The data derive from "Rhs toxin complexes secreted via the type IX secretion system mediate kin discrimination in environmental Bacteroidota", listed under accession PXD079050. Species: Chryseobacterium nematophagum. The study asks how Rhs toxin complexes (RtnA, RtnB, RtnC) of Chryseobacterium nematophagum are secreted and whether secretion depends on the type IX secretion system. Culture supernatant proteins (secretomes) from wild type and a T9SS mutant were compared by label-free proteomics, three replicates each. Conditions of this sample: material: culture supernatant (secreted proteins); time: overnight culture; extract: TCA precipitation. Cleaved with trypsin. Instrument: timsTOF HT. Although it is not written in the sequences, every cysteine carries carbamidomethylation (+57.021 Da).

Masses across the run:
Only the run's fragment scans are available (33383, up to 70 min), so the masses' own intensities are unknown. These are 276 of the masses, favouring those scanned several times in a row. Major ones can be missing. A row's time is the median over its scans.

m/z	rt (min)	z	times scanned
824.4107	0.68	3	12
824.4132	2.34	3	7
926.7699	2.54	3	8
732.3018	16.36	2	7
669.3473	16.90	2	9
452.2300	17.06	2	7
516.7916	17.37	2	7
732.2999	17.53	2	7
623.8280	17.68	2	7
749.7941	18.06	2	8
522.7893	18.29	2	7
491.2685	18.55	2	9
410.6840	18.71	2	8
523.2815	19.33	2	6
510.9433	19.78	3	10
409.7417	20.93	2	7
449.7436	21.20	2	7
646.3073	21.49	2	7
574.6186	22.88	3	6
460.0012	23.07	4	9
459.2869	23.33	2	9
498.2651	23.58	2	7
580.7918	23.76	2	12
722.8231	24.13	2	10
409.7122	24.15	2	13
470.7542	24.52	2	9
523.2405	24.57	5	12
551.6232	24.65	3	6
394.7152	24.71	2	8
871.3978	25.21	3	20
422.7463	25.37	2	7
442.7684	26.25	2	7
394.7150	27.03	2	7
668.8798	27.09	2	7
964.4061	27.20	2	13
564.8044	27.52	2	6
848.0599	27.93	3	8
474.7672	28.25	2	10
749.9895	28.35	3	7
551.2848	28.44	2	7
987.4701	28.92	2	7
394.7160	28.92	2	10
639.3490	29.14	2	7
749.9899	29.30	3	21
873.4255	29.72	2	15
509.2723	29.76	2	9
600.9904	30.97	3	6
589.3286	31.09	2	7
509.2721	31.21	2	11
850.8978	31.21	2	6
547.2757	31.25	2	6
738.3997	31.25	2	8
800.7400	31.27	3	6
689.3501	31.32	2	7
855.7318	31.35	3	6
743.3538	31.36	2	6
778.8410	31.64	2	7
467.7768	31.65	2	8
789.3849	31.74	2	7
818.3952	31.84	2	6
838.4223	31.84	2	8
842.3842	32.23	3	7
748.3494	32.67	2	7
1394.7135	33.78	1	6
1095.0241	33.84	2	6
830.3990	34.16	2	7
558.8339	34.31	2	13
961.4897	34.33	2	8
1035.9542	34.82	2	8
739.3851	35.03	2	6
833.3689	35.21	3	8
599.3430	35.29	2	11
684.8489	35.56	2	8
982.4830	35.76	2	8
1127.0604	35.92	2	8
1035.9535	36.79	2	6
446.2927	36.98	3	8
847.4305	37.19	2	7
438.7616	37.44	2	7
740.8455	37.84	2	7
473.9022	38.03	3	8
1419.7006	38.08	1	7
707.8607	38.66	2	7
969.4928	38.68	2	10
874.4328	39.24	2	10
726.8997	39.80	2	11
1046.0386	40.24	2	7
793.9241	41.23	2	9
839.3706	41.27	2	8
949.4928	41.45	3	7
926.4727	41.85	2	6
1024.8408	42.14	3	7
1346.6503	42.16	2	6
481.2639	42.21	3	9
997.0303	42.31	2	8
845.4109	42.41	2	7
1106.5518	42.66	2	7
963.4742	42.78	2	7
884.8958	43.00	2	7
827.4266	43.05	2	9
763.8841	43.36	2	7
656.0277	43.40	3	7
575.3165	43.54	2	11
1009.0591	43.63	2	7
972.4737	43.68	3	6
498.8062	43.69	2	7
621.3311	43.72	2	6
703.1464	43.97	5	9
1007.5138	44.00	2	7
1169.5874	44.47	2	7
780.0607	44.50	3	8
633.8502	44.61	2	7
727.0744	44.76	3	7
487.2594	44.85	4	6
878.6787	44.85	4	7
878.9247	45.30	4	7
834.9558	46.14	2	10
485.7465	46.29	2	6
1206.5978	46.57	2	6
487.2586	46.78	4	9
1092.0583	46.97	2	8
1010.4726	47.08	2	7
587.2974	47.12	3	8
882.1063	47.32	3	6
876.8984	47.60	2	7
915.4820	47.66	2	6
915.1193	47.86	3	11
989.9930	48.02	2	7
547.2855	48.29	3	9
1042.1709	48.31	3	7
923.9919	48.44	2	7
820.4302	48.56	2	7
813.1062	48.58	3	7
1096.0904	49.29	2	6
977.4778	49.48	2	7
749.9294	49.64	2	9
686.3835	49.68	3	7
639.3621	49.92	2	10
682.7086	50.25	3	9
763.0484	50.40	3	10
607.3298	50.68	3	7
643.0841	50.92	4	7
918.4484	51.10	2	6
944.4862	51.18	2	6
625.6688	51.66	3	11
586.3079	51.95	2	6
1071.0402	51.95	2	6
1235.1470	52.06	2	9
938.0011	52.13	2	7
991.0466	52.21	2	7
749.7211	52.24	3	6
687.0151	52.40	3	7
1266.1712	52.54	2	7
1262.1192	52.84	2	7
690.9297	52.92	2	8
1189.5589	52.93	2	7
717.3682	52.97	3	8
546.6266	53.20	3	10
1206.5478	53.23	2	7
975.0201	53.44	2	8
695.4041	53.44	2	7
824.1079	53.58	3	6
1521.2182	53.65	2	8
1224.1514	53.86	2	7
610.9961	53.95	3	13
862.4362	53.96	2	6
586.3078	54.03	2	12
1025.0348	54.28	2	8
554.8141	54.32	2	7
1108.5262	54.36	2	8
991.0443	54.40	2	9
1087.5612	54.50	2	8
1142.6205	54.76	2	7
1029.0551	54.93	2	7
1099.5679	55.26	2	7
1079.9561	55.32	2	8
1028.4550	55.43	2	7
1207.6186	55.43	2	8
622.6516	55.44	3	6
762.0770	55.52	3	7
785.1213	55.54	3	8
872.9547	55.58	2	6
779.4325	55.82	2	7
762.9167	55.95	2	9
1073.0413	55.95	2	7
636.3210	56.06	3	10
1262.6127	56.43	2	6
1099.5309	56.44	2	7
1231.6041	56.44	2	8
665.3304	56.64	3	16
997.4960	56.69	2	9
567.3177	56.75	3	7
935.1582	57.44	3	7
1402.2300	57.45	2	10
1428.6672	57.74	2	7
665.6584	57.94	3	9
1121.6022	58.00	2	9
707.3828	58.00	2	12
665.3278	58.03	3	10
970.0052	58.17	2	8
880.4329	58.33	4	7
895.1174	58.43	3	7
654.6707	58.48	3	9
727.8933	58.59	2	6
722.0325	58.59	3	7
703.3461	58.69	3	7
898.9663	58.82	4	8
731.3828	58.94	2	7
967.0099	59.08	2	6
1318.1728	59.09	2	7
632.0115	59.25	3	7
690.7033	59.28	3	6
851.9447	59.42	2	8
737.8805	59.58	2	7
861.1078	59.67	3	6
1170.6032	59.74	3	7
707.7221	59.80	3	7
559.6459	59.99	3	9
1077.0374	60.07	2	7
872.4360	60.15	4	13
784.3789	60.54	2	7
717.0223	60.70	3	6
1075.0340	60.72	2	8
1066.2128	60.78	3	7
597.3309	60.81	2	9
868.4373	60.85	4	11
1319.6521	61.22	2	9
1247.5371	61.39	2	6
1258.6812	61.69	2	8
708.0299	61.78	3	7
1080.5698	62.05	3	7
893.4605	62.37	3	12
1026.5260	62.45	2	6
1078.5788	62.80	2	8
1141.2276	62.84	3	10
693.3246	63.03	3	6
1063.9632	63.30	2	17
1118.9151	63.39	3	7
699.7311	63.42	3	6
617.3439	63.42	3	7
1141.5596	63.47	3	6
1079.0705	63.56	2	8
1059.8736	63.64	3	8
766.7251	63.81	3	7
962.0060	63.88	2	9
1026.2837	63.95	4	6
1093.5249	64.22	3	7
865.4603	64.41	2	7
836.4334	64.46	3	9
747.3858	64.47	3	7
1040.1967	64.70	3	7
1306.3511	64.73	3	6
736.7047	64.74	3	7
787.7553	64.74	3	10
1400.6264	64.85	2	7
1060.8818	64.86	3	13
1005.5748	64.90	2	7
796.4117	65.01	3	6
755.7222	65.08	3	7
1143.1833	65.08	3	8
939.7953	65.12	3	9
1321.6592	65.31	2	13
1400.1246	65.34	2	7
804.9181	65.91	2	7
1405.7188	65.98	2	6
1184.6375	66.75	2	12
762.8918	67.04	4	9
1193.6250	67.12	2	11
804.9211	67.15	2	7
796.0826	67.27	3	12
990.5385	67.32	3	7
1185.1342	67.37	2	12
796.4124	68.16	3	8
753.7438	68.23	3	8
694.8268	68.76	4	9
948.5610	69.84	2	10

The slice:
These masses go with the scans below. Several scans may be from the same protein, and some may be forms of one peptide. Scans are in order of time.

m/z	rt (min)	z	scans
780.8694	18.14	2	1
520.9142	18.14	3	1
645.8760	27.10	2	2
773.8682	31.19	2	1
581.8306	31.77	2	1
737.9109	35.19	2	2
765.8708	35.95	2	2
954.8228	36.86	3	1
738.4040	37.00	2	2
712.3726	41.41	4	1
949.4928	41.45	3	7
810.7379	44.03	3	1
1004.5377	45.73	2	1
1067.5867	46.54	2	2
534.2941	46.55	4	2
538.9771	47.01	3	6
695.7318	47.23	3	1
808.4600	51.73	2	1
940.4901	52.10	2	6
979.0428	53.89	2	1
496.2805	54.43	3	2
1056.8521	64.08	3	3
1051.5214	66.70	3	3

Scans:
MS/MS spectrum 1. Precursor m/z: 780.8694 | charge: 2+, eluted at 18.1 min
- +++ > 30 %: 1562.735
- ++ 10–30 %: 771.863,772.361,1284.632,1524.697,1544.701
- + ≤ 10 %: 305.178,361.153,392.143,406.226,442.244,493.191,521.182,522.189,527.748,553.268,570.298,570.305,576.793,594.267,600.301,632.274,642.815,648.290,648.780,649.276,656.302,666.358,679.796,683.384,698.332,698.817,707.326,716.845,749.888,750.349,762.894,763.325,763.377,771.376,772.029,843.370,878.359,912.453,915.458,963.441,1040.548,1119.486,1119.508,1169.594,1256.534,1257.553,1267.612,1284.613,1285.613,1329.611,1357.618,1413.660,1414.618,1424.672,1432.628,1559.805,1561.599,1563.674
Best match: FEDEKNDLQHTGK - 0.99
Protein: peptidylprolyl isomerase (D1632_09790, A0A3M7LFE4)
Assignments: y3 at 305.178, b3 at 392.143, y4 at 442.244, a4 at 493.191, b4 at 521.182, y5-NH3 at 553.268, y5 at 570.298, y10-NH3 2+ at 576.793, y11 2+ at 642.815, b5 at 649.276, y6-NH3 at 666.358, y6 at 683.384, y12-H2O 2+ at 698.332, b12-H2O 2+ at 698.817, y12 2+ at 707.326, b6 at 763.325, precursor-H2O 2+ at 771.863, precursor-NH3 2+ at 772.361, b7 at 878.359, y8 at 912.453, y9 at 1040.548, b9 at 1119.486, y10 at 1169.594, b10 at 1256.534, y11-NH3 at 1267.612, y11 at 1284.613, a11 at 1329.611, b11 at 1357.618, y12 at 1413.660, b12 at 1414.618

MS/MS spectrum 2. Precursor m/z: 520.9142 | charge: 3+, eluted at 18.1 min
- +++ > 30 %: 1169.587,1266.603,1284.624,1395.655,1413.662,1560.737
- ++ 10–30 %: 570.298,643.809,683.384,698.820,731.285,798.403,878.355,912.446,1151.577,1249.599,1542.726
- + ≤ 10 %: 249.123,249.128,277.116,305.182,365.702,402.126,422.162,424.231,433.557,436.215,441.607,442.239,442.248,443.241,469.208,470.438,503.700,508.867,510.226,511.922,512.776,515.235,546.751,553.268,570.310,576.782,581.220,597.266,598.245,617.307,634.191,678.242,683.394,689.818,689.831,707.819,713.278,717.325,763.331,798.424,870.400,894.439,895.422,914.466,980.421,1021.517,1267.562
The same neutral mass as scan 1, at another charge and at about the same time. Shared peaks include scan 1's y3, y4, y5, y6, y8, y10, y11 and y12.
Best match: FEDEKNDLQHTGK - 0.99
Protein: peptidylprolyl isomerase (D1632_09790, A0A3M7LFE4)
Assignments: a2 at 249.123, b2 at 277.116, y3 at 305.182, y4-H2O at 424.231, y4 at 442.239, precursor-NH3 3+ at 515.235, y5-NH3 at 553.268, y5 at 570.298, y10-NH3 2+ at 576.782, y6 at 683.384, b12-H2O 2+ at 698.820, b12 2+ at 707.819, b6 at 763.331, y7 at 798.403, b7 at 878.355, y8-H2O at 894.439, y8-NH3 at 895.422, y8 at 912.446, y10-H2O at 1151.577, y10 at 1169.587, y11-H2O at 1266.603, y11 at 1284.624, y12-H2O at 1395.655, y12 at 1413.662, precursor at 1560.737

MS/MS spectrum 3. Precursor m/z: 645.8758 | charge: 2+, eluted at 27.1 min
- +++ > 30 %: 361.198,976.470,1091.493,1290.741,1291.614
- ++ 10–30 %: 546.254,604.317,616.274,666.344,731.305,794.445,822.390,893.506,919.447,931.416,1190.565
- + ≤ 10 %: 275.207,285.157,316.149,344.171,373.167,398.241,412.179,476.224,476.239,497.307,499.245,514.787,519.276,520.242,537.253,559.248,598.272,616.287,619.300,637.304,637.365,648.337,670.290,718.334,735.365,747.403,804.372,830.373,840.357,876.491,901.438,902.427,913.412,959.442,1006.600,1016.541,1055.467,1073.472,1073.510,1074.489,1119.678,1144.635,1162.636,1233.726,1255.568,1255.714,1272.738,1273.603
Best match: GNLIVKFEDKK - 0.99
Protein: peptidylprolyl isomerase (D1632_09790, A0A3M7LFE4)
Assignments: y2 at 275.207, b3 at 285.157, b4 at 398.241, b5 at 497.307, y4 at 519.276, precursor-NH3 2+ at 637.365, y5-H2O at 648.337, y5 at 666.344, y6 at 794.445, y7-NH3 at 876.491, y7 at 893.506, y8 at 1006.600, b9 at 1016.541, y9 at 1119.678, b10 at 1144.635, y10 at 1233.726, precursor at 1290.741

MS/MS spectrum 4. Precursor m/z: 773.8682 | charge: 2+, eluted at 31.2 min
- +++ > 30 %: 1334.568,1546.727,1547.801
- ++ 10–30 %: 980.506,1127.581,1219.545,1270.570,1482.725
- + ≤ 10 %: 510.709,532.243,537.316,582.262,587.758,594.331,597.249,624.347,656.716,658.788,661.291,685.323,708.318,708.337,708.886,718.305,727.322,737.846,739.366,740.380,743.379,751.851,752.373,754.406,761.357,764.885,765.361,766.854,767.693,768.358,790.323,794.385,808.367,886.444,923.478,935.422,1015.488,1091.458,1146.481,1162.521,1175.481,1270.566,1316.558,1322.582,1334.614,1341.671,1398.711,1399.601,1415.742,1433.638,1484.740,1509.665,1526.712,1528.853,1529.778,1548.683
Best match: LVS(fo)GM(ox)EFDSSFKR - 0.90
Protein: a variant or close relative of peptidylprolyl isomerase (D1632_09790, A0A3M7LFE4)
Assignments: b5 at 532.243, y4 at 537.316, y5 at 624.347, y11-H2O 2+ at 658.788, b6 at 661.291, y12-H2O 2+ at 708.318, y7 at 886.444, y8 at 1015.488, y9 at 1162.521, y10 at 1219.545, y11-CH4SO at 1270.570, y11-H2O at 1316.558, y11 at 1334.568, y12 at 1433.638, precursor at 1546.727

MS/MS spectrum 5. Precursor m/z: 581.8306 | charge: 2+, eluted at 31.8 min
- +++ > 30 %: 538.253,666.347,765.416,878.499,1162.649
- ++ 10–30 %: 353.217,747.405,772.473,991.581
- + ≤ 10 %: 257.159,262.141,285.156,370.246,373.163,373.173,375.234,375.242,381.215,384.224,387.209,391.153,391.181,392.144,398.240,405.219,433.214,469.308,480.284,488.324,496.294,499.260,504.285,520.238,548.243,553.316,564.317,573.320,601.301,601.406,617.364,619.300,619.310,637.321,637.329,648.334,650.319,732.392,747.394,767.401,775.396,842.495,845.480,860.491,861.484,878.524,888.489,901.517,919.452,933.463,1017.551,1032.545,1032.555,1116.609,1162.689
Against scan 3, this peptide measures about 128.09 Da lighter. The peaks in common include scan 3's b3 and b4. Shifted by that mass: scan 3's y4 to 391.181 (y3 here), y5 to 538.253 (y4 here), y6 to 666.347 (y5 here), y7 to 765.416 (y6 here), y8 to 878.499 (y7 here).
Best match: GNLIVKFEDK - 0.99
Protein: peptidylprolyl isomerase (D1632_09790, A0A3M7LFE4)
Assignments: a3 at 257.159, y2 at 262.141, b3 at 285.156, a4 at 370.246, y3-H2O at 373.173, VKF internal at 375.242, b4-NH3 at 381.215, y3 at 391.181, FED internal at 392.144, b4 at 398.240, b5-NH3 at 480.284, IVKF internal at 488.324, y8 2+ at 496.294, VKFE internal at 504.285, y4-H2O at 520.238, y4 at 538.253, y9 2+ at 553.316, precursor-NH3 2+ at 573.320, y5-H2O at 648.334, y5 at 666.347, y6-H2O at 747.405, y6 at 765.416, b7 at 772.473, y7-H2O at 860.491, y7 at 878.499, b8 at 901.517, y8 at 991.581, precursor at 1162.649

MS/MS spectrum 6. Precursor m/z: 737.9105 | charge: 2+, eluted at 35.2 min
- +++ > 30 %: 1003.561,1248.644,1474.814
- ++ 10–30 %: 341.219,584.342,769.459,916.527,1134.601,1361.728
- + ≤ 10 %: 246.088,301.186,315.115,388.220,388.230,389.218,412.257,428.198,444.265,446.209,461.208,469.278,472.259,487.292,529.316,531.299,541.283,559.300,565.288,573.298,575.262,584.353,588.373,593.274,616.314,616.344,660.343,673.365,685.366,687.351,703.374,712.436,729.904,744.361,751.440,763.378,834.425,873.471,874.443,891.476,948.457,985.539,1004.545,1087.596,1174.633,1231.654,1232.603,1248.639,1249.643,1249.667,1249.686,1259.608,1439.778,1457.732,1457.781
Best match: ILNMSFGKPVSPGK - 0.99
Protein: Peptidase S8 (D1632_14605, A0A3M7L7S0)
Assignments: y3 at 301.186, b3 at 341.219, y4 at 388.220, KPVS internal at 412.257, a4 at 444.265, LNMS internal at 446.209, y5-H2O at 469.278, b4 at 472.259, y5 at 487.292, b5-H2O at 541.283, y6 at 584.342, y12-NH3 2+ at 616.314, y7 at 712.436, y8-H2O at 751.440, b7 at 763.378, y8 at 769.459, b8-H2O at 873.471, b8-NH3 at 874.443, b8 at 891.476, y9 at 916.527, y10-H2O at 985.539, y10 at 1003.561, b10 at 1087.596, y11 at 1134.601, b11 at 1174.633, y12 at 1248.639, y13 at 1361.728, precursor at 1474.814

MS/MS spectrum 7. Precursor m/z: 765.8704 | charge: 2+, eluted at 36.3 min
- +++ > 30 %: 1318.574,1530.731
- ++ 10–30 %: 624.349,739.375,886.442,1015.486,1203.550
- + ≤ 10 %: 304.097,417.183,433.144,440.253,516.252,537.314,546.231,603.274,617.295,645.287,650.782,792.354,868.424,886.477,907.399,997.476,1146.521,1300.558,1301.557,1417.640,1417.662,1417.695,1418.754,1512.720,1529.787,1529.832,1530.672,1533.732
Against scan 4, the neutral mass is about 16.00 Da lighter. Shared peaks include scan 4's y4, y5, y7 and y8. Shifted by that mass: that scan's b5 to 516.252, b6 to 645.287, y9 to 1146.521, y10 to 1203.550, y11 to 1318.574.
Best match: LVS(fo)GMEFDSSFKR - 0.90
Protein: a variant or close relative of peptidylprolyl isomerase (D1632_09790, A0A3M7LFE4)
Assignments: S(fo)GM internal at 304.097, b5 at 516.252, y4 at 537.314, a6 at 617.295, y5 at 624.349, b6 at 645.287, y11-H2O 2+ at 650.782, y6 at 739.375, b7 at 792.354, y7-H2O at 868.424, y7 at 886.442, b8 at 907.399, y8-H2O at 997.476, y8 at 1015.486, y9 at 1146.521, y10 at 1203.550, y11-H2O at 1300.558, y11-NH3 at 1301.557, y11 at 1318.574, y12 at 1417.640, precursor at 1530.731

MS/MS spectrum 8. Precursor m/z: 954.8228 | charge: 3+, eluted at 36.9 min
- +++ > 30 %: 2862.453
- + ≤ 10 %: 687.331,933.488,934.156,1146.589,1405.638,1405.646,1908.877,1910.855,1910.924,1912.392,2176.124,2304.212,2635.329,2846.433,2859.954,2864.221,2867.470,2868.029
Best match: NITDDKPFVNNM(ox)IVVGASTNKNDALR - 0.60; or other - 0.40
Protein: Peptidase S8 (D1632_14605, A0A3M7L7S0), if the peptide is right
Assignments: b6 at 687.331, precursor-CH4SO 3+ at 933.488, y11 at 1146.589, b12 at 1405.638, y20 at 2176.124, y21 at 2304.212, y24 at 2635.329, precursor at 2862.453

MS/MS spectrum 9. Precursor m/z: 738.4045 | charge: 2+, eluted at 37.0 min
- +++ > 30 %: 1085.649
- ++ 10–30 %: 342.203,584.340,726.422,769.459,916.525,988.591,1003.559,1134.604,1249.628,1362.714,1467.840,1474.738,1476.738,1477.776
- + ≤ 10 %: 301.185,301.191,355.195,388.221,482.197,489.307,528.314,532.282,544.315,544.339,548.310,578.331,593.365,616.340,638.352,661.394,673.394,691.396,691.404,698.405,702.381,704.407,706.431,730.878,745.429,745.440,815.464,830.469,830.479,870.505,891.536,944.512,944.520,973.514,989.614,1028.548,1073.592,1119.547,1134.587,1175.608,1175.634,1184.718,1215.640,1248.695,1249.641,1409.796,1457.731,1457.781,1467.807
Against scan 6, the neutral mass is about 0.99 Da heavier. Shared peaks include that scan's y3, y4, y6, y8, y9, y10 and y11. Shifted by that mass: that scan's b3 to 342.203, b11 to 1175.608, y12 to 1249.628, y13 to 1362.714.
Best match: ILN(deam)MSFGKPVSPGK - 0.99
Protein: Peptidase S8 (D1632_14605, A0A3M7L7S0)
Assignments: y3 at 301.185, b3 at 342.203, y4 at 388.221, y6 at 584.340, y8 at 769.459, y9 at 916.525, y10 at 1003.559, y11 at 1134.604, b11 at 1175.608, y12 at 1249.628, y13 at 1362.714

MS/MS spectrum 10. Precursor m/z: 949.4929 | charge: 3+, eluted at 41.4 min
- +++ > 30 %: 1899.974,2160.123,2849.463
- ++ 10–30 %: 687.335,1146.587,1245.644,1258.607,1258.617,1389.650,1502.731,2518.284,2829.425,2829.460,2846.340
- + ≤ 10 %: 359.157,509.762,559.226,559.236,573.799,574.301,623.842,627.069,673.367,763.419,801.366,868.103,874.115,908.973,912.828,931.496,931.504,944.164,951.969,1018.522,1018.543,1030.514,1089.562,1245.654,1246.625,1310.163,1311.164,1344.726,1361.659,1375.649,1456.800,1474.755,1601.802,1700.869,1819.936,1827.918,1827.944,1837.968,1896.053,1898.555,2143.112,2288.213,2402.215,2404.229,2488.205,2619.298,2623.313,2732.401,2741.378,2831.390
Best match: NITDDKPFVNNMIVVGASTNKNDALR - 0.99
Protein: Peptidase S8 (D1632_14605, A0A3M7L7S0)
Assignments: DDK internal at 359.157, y9 2+ at 509.762, b5 at 559.236, y11 2+ at 573.799, y11 2+ iso1 at 574.301, b6 at 687.335, y17 2+ at 908.973, y8 at 931.496, y9 at 1018.522, b9 at 1030.514, y10 at 1089.562, y11 at 1146.587, y12 at 1245.654, b11 at 1258.607, y24 2+ at 1310.163, y13 at 1344.726, a12 at 1361.659, b12 at 1389.650, b13 at 1502.731, b14 at 1601.802, b15 at 1700.869, y20-NH3 at 2143.112, y20 at 2160.123, y21 at 2288.213, b23 at 2488.205, y23 at 2518.284, y24 at 2619.298, y25 at 2732.401

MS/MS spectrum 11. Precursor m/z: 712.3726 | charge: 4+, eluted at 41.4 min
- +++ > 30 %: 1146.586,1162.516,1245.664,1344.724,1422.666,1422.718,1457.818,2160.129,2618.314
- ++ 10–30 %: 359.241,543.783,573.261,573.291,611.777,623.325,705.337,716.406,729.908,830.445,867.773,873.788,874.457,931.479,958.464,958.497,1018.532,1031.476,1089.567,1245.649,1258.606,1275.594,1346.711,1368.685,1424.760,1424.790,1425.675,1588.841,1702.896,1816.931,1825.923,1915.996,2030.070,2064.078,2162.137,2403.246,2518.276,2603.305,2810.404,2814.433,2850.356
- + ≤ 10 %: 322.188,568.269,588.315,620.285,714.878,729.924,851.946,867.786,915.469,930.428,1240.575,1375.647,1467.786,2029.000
Same neutral mass as scan 10, in a different charge state and at about the same time. The peaks in common include scan 10's b11, y9, y10, y11, y12, y13, y20 and y23.
Best match: NITDDKPFVNNMIVVGASTNKNDALR - 0.99
Protein: Peptidase S8 (D1632_14605, A0A3M7L7S0)
Assignments: y3 at 359.241, y5 at 588.315, y12 2+ at 623.325, y6 at 716.406, y7 at 830.445, y16 2+ at 851.946, y24 3+ at 873.788, b18 2+ at 958.497, y9 at 1018.532, y10 at 1089.567, y11 at 1146.586, b11-H2O at 1240.575, y12 at 1245.649, b11 at 1258.606, y13 at 1344.724, y14 at 1457.818, y15 at 1588.841, y16 at 1702.896, y17 at 1816.931, b18 at 1915.996, y20 at 2160.129, y22 at 2403.246, y23 at 2518.276

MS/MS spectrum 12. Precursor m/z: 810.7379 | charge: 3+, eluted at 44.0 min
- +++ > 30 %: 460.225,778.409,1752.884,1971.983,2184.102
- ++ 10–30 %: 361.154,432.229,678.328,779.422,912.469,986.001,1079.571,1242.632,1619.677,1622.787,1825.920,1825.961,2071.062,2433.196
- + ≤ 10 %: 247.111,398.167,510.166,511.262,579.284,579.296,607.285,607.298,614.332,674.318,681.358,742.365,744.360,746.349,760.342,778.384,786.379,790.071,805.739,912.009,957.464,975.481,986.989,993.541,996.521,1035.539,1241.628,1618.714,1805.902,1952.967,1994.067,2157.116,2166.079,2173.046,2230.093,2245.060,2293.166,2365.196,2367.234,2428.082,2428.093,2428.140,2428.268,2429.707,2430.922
Best match: M(ox)VNVFAPGQDIYSTIPKNEYK - 0.90
Protein: Peptidase S8 (D1632_14605, A0A3M7L7S0)
Assignments: b2 at 247.111, b3 at 361.154, PGQD internal at 398.167, a4 at 432.229, b4 at 460.225, a5 at 579.296, b5 at 607.285, b6-CH4SO at 614.332, PGQDIY internal at 674.318, b6 at 678.328, y5 at 681.358, y6 at 778.409, y16 2+ at 912.469, y17 2+ at 986.001, y18 2+ at 1035.539, y9 at 1079.571, y10 at 1242.632, y15 at 1752.884, y16-H2O at 1805.902, y17-H2O at 1952.967, y19-H2O at 2166.079, y19 at 2184.102

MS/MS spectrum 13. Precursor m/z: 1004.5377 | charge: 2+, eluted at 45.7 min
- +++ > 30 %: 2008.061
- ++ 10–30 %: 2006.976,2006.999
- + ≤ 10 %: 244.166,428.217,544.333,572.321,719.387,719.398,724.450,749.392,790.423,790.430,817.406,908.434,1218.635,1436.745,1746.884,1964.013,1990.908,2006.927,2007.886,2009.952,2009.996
Best match: KMVNVFAPGQEIYSTVPK - 0.30; or KMVNVFAPGQDIYSTIPK - 0.30; or other - 0.40
Assignments, assuming the first: y2 at 244.166, b5 at 572.321, b6 at 719.387, b7 at 790.430, y11 at 1218.635, y13 at 1436.745, b16-H2O at 1746.884, precursor at 2008.061

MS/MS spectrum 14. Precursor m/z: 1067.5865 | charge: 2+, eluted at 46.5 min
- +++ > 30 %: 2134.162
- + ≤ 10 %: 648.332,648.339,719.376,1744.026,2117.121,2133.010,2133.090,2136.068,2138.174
Best match: FEDKKAPVTVANFIGLAEGK - 0.60; or other - 0.40
Protein: peptidylprolyl isomerase (D1632_09790, A0A3M7LFE4), if the peptide is right
Assignments: b5 at 648.332, b6 at 719.376, precursor at 2134.162

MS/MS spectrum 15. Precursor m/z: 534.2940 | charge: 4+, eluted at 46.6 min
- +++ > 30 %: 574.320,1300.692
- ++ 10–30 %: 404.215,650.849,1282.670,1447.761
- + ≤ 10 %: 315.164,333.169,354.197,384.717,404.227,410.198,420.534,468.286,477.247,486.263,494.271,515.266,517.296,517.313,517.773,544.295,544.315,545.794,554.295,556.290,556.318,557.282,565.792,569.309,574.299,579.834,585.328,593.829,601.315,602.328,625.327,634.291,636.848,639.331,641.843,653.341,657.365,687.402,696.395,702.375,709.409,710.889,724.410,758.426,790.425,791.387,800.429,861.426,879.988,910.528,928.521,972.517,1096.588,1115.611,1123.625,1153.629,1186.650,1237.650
Best match: FEDKKAPVTVANFIGLAEGK - 0.90
Protein: peptidylprolyl isomerase (D1632_09790, A0A3M7LFE4)
Assignments: y3-H2O at 315.164, y4 at 404.215, PVTVA internal at 468.286, y5 at 517.296, y6 at 574.320, b11 2+ at 593.829, b12-H2O 2+ at 641.843, b12 2+ at 650.849, y7 at 687.402, b15-H2O 2+ at 800.429, b10 at 1115.611, b11 at 1186.650, b12-H2O at 1282.670, b12 at 1300.692, b13 at 1447.761

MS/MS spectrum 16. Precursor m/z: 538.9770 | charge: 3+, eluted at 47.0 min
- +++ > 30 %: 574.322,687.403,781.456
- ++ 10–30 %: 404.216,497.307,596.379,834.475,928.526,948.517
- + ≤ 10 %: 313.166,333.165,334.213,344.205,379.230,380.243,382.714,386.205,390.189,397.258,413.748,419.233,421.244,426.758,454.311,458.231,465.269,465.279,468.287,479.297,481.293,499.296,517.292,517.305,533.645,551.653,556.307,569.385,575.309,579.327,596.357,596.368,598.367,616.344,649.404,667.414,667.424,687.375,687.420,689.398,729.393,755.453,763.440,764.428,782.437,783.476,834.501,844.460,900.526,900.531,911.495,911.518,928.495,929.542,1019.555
Compared with scan 15, this peptide measures about 519.24 Da lighter. The peaks in common include that scan's y4, y5, y6 and y7. Shifted by that mass, divided by the ion's charge: scan 15's b10 to 596.379 (b6 here), b11 to 667.414 (b7 here), b11 2+ to 334.213 (b7 2+ here), b12 to 781.456 (b8 here), b13 to 928.526 (b9 here).
Best match: KAPVTVANFIGLAEGK - 0.99
Protein: peptidylprolyl isomerase (D1632_09790, A0A3M7LFE4)
Assignments: b7 2+ at 334.213, y7 2+ at 344.205, b4-NH3 at 379.230, b8-NH3 2+ at 382.714, y4-H2O at 386.205, y4 at 404.216, b5-H2O at 479.297, b5 at 497.307, y5 at 517.292, y6-H2O at 556.307, y6 at 574.322, b6 at 596.379, b7-H2O at 649.404, b7 at 667.414, y7 at 687.403, b8-H2O at 763.440, b8-NH3 at 764.428, b8 at 781.456, y8 at 834.475, a9 at 900.531, b9-NH3 at 911.495, b9 at 928.526, y9 at 948.517, y10 at 1019.555

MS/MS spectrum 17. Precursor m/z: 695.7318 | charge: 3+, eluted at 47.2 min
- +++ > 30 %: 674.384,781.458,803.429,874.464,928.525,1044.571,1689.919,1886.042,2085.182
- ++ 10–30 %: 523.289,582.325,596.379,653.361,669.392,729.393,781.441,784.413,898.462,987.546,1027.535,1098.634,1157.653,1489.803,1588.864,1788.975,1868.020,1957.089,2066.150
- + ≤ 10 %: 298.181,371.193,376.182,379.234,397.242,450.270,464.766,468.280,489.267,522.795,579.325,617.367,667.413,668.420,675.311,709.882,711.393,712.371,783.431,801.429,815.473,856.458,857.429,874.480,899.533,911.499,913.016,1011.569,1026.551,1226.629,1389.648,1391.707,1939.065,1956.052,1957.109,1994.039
Compared with scan 16, this peptide measures about 470.26 Da heavier. Recurring here: that scan's b6, b7, b8 and b9. Shifted by that mass, divided by the ion's charge: that scan's y4 to 874.464 (y8 here), y5 to 987.546 (y9 here), y6 to 1044.571 (y10 here), y7 to 1157.653 (y11 here), y7 2+ to 579.325 (y11 2+ here).
Best match: KAPVTVANFIGLAEGKIDNK - 0.99
Protein: peptidylprolyl isomerase (D1632_09790, A0A3M7LFE4)
Assignments: GLAE internal at 371.193, y3 at 376.182, b4-NH3 at 379.234, PVTV internal at 397.242, b9 2+ at 464.766, PVTVA internal at 468.280, y4 at 489.267, y11 2+ at 579.325, PVTVAN internal at 582.325, b6 at 596.379, y5 at 617.367, b7 at 667.413, y6 at 674.384, y13 2+ at 709.882, b8 at 781.458, y7 at 803.429, y8-H2O at 856.458, y8-NH3 at 857.429, y8 at 874.464, b9-NH3 at 911.499, b18 2+ at 913.016, b9 at 928.525, y9 at 987.546, y10-H2O at 1026.551, y10-NH3 at 1027.535, y10 at 1044.571, b11 at 1098.634, y11 at 1157.653, y14 at 1489.803, y15 at 1588.864, y16 at 1689.919, y17 at 1788.975, y18-H2O at 1868.020, y18 at 1886.042, b19 at 1939.065, y19 at 1957.089, precursor at 2085.182

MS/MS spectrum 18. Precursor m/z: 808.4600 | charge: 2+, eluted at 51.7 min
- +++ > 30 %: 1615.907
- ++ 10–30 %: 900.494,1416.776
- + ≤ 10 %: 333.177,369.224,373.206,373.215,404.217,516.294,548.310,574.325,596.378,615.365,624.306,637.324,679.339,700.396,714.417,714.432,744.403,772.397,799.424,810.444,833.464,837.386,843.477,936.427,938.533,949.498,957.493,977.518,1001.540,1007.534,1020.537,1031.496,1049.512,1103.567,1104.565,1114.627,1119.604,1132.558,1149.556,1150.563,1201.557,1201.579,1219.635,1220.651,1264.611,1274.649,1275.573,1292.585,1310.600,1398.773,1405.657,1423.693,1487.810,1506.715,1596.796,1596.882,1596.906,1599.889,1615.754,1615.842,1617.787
Compared with scan 16, this peptide measures about 1.00 Da heavier. Recurring here: that scan's b6, y4 and y6. Shifted by that mass: scan 16's y9 to 949.498, y10 to 1020.537.
Best match: KAPVTVAN(deam)FIGLAEGK - 0.90
Protein: peptidylprolyl isomerase (D1632_09790, A0A3M7LFE4)
Assignments: y3 at 333.177, y4 at 404.217, y6 at 574.325, b6 at 596.378, y15 2+ at 744.403, y9 at 949.498, y10 at 1020.537, y11 at 1119.604, y12 at 1220.651, y14-H2O at 1398.773, y14 at 1416.776, y15 at 1487.810, precursor at 1615.907

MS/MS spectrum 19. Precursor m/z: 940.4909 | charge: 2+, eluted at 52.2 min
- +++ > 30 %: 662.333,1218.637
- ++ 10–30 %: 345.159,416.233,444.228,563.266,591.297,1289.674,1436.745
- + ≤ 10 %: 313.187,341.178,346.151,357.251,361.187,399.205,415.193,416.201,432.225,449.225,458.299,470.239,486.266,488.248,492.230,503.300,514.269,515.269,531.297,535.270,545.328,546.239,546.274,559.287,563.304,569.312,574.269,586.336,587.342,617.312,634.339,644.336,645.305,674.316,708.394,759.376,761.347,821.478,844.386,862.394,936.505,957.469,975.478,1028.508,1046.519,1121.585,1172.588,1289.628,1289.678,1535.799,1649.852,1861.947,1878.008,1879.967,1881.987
Best match: MVNVFAPGQDIYSTIPK - 0.99
Protein: Peptidase S8 (D1632_14605, A0A3M7L7S0)
Assignments: VNV internal at 313.187, b3 at 345.159, y3 at 357.251, NVF internal at 361.187, a4 at 416.233, NVFA internal at 432.225, b4 at 444.228, y4 at 458.299, y5 at 545.328, a5 at 563.304, b5-NH3 at 574.269, b5 at 591.297, a6 at 634.339, b6-NH3 at 645.305, b6 at 662.333, PGQDIY internal at 674.316, y6 at 708.394, y7 at 821.478, y8 at 936.505, y10 at 1121.585, b11 at 1172.588, y11 at 1218.637, y12 at 1289.674, y13 at 1436.745, y14 at 1535.799, y15 at 1649.852, precursor at 1879.967

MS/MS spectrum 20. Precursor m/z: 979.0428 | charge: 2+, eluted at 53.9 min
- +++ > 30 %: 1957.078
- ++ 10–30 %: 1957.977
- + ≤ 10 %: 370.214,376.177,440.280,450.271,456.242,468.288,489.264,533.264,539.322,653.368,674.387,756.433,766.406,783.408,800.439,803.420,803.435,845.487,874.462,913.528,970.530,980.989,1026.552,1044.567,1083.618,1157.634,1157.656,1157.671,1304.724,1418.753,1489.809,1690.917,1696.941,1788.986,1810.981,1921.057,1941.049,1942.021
Relative to scan 17, this peptide measures about 128.10 Da lighter. Shared peaks include that scan's y4, y6, y7, y8, y10, y11, y14 and y17. Shifted by that mass: that scan's b6 to 468.288 (b5 here), b7 to 539.322 (b6 here), b8 to 653.368 (b7 here), b9 to 800.439 (b8 here), b11 to 970.530 (b10 here).
Best match: APVTVANFIGLAEGKIDNK - 0.99
Protein: peptidylprolyl isomerase (D1632_09790, A0A3M7LFE4)
Assignments: y3 at 376.177, b5-H2O at 450.271, b5 at 468.288, y4 at 489.264, b6 at 539.322, b7 at 653.368, y6 at 674.387, b8-NH3 at 783.408, b8 at 800.439, y7 at 803.420, y8 at 874.462, b9 at 913.528, b10 at 970.530, y10-H2O at 1026.552, y10 at 1044.567, b11 at 1083.618, y11 at 1157.656, y12 at 1304.724, y13 at 1418.753, y14 at 1489.809, b17 at 1696.941, y17 at 1788.986, b18 at 1810.981, precursor at 1957.078

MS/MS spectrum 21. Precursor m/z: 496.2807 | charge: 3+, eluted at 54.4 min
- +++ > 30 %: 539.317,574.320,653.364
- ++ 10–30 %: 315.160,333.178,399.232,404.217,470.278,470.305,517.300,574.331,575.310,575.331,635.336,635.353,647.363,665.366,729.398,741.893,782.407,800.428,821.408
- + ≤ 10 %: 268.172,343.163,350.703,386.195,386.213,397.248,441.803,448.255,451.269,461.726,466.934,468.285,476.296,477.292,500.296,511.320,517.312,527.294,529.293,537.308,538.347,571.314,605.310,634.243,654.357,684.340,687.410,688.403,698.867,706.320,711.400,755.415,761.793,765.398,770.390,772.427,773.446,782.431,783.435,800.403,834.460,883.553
Compared with scan 16, this peptide measures about 128.09 Da lighter. Shared peaks include scan 16's y4, y5, y6, y7 and y8. Shifted by that mass: that scan's b6 to 468.285 (b5 here), b7 to 539.317 (b6 here), b8 to 653.364 (b7 here), b9 to 800.428 (b8 here).
Best match: APVTVANFIGLAEGK - 0.99
Protein: peptidylprolyl isomerase (D1632_09790, A0A3M7LFE4)
Assignments: y3 at 333.178, PVTV internal at 397.248, y4 at 404.217, b5 at 468.285, y5 at 517.300, b6 at 539.317, y6 at 574.320, b7-H2O at 635.353, b7 at 653.364, y7 at 687.410, b8-H2O at 782.431, b8 at 800.428, y8 at 834.460

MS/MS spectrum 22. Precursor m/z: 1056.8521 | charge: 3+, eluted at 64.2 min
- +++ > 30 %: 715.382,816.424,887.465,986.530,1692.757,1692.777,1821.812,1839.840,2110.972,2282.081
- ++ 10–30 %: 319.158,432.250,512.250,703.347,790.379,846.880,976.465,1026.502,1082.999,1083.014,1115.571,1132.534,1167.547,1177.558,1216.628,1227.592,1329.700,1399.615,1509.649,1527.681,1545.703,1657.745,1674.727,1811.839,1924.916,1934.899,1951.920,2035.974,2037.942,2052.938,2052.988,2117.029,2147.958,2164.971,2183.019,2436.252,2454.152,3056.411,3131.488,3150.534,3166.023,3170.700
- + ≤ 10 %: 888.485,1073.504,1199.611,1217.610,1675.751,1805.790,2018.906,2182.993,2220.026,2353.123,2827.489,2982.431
Best match: GILSM(ox)ANSGPNTNGSQFFITEVATPWLDGK - 0.90
Protein: peptidylprolyl isomerase (D1632_09790, A0A3M7LFE4)
Assignments: y3 at 319.158, y4 at 432.250, PWLD internal at 512.250, b7 at 703.347, y6 at 715.382, b8 at 790.379, y7 at 816.424, y8 at 887.465, y9 at 986.530, y10 at 1115.571, y11-NH3 at 1199.611, y11 at 1216.628, y12 at 1329.700, b15-H2O at 1399.615, b16-H2O at 1527.681, b16 at 1545.703, b17-NH3 at 1675.751, b17 at 1692.757, a18 at 1811.839, b18-H2O at 1821.812, b18 at 1839.840, b19-H2O at 1934.899, b20-H2O at 2035.974, b21-H2O at 2164.971, b21 at 2183.019, b22 at 2282.081, b23 at 2353.123, b24 at 2454.152

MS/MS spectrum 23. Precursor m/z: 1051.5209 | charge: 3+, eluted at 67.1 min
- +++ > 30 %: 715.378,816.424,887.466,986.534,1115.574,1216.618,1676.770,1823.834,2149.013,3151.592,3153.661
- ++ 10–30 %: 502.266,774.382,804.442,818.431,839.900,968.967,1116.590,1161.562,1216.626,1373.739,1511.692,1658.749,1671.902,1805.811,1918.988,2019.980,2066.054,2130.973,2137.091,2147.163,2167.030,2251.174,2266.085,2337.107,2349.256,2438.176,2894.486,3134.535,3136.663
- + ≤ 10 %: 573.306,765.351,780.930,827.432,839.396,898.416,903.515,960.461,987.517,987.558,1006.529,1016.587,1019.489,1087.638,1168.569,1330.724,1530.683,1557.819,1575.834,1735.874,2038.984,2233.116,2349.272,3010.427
Compared with scan 22, the neutral mass is about 15.99 Da lighter. The peaks in common include scan 22's y6, y7, y8, y9, y10 and y11. Shifted by that mass: that scan's b8 to 774.382, b17 to 1676.770, b18 to 1823.834, b21 to 2167.030, b22 to 2266.085.
Best match: GILSMANSGPNTNGSQFFITEVATPWLDGK - 0.90
Protein: peptidylprolyl isomerase (D1632_09790, A0A3M7LFE4)
Assignments: b5 at 502.266, b6 at 573.306, y6 at 715.378, b8 at 774.382, y7 at 816.424, y8 at 887.466, y9 at 986.534, y10 at 1115.574, y21 2+ at 1161.562, y11 at 1216.618, b16-H2O at 1511.692, b17-H2O at 1658.749, b17 at 1676.770, b18-H2O at 1805.811, b18 at 1823.834, b20-H2O at 2019.980, b21-H2O at 2149.013, b21 at 2167.030, b22 at 2266.085, b23 at 2337.107, b24 at 2438.176

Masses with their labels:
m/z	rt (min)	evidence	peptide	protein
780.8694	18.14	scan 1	FEDEKNDLQHTGK	peptidylprolyl isomerase (A0A3M7LFE4)
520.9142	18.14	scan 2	FEDEKNDLQHTGK	peptidylprolyl isomerase (A0A3M7LFE4)
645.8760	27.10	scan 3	GNLIVKFEDKK	peptidylprolyl isomerase (A0A3M7LFE4)
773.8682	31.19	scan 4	LVS(fo)GM(ox)EFDSSFKR	a variant or close relative of peptidylprolyl isomerase (A0A3M7LFE4)
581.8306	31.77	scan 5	GNLIVKFEDK	peptidylprolyl isomerase (A0A3M7LFE4)
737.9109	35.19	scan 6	ILNMSFGKPVSPGK	Peptidase S8 (A0A3M7L7S0)
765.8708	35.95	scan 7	LVS(fo)GMEFDSSFKR	a variant or close relative of peptidylprolyl isomerase (A0A3M7LFE4)
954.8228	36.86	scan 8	NITDDKPFVNNM(ox)IVVGASTNKNDALR (uncertain)	Peptidase S8 (A0A3M7L7S0), if the peptide is right
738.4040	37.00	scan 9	ILN(deam)MSFGKPVSPGK	Peptidase S8 (A0A3M7L7S0)
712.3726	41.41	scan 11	NITDDKPFVNNMIVVGASTNKNDALR	Peptidase S8 (A0A3M7L7S0)
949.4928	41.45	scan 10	NITDDKPFVNNMIVVGASTNKNDALR	Peptidase S8 (A0A3M7L7S0)
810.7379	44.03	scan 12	M(ox)VNVFAPGQDIYSTIPKNEYK	Peptidase S8 (A0A3M7L7S0)
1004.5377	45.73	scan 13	KMVNVFAPGQEIYSTVPK (only a guess)	-
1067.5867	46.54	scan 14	FEDKKAPVTVANFIGLAEGK (uncertain)	peptidylprolyl isomerase (A0A3M7LFE4), if the peptide is right
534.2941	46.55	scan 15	FEDKKAPVTVANFIGLAEGK	peptidylprolyl isomerase (A0A3M7LFE4)
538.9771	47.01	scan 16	KAPVTVANFIGLAEGK	peptidylprolyl isomerase (A0A3M7LFE4)
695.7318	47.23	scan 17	KAPVTVANFIGLAEGKIDNK	peptidylprolyl isomerase (A0A3M7LFE4)
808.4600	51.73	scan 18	KAPVTVAN(deam)FIGLAEGK	peptidylprolyl isomerase (A0A3M7LFE4)
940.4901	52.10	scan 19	MVNVFAPGQDIYSTIPK	Peptidase S8 (A0A3M7L7S0)
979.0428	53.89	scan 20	APVTVANFIGLAEGKIDNK	peptidylprolyl isomerase (A0A3M7LFE4)
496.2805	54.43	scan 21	APVTVANFIGLAEGK	peptidylprolyl isomerase (A0A3M7LFE4)
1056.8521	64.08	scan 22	GILSM(ox)ANSGPNTNGSQFFITEVATPWLDGK	peptidylprolyl isomerase (A0A3M7LFE4)
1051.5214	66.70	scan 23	GILSMANSGPNTNGSQFFITEVATPWLDGK	peptidylprolyl isomerase (A0A3M7LFE4)

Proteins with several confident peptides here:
- Scans 1, 2, 3, 4, 5, 7, 15, 16, 17, 18, 20, 21, 22 and 23: 10 peptides of peptidylprolyl isomerase (D1632_09790, A0A3M7LFE4) or of its close relatives. Scan 14 may belong here too.
- Scans 6, 9, 10, 11, 12 and 19: 4 peptides of Peptidase S8 (D1632_14605, A0A3M7L7S0). These scans cover residues 358-371, 411-436 and 446-466 of its 556 residues. Scan 8 may belong here too.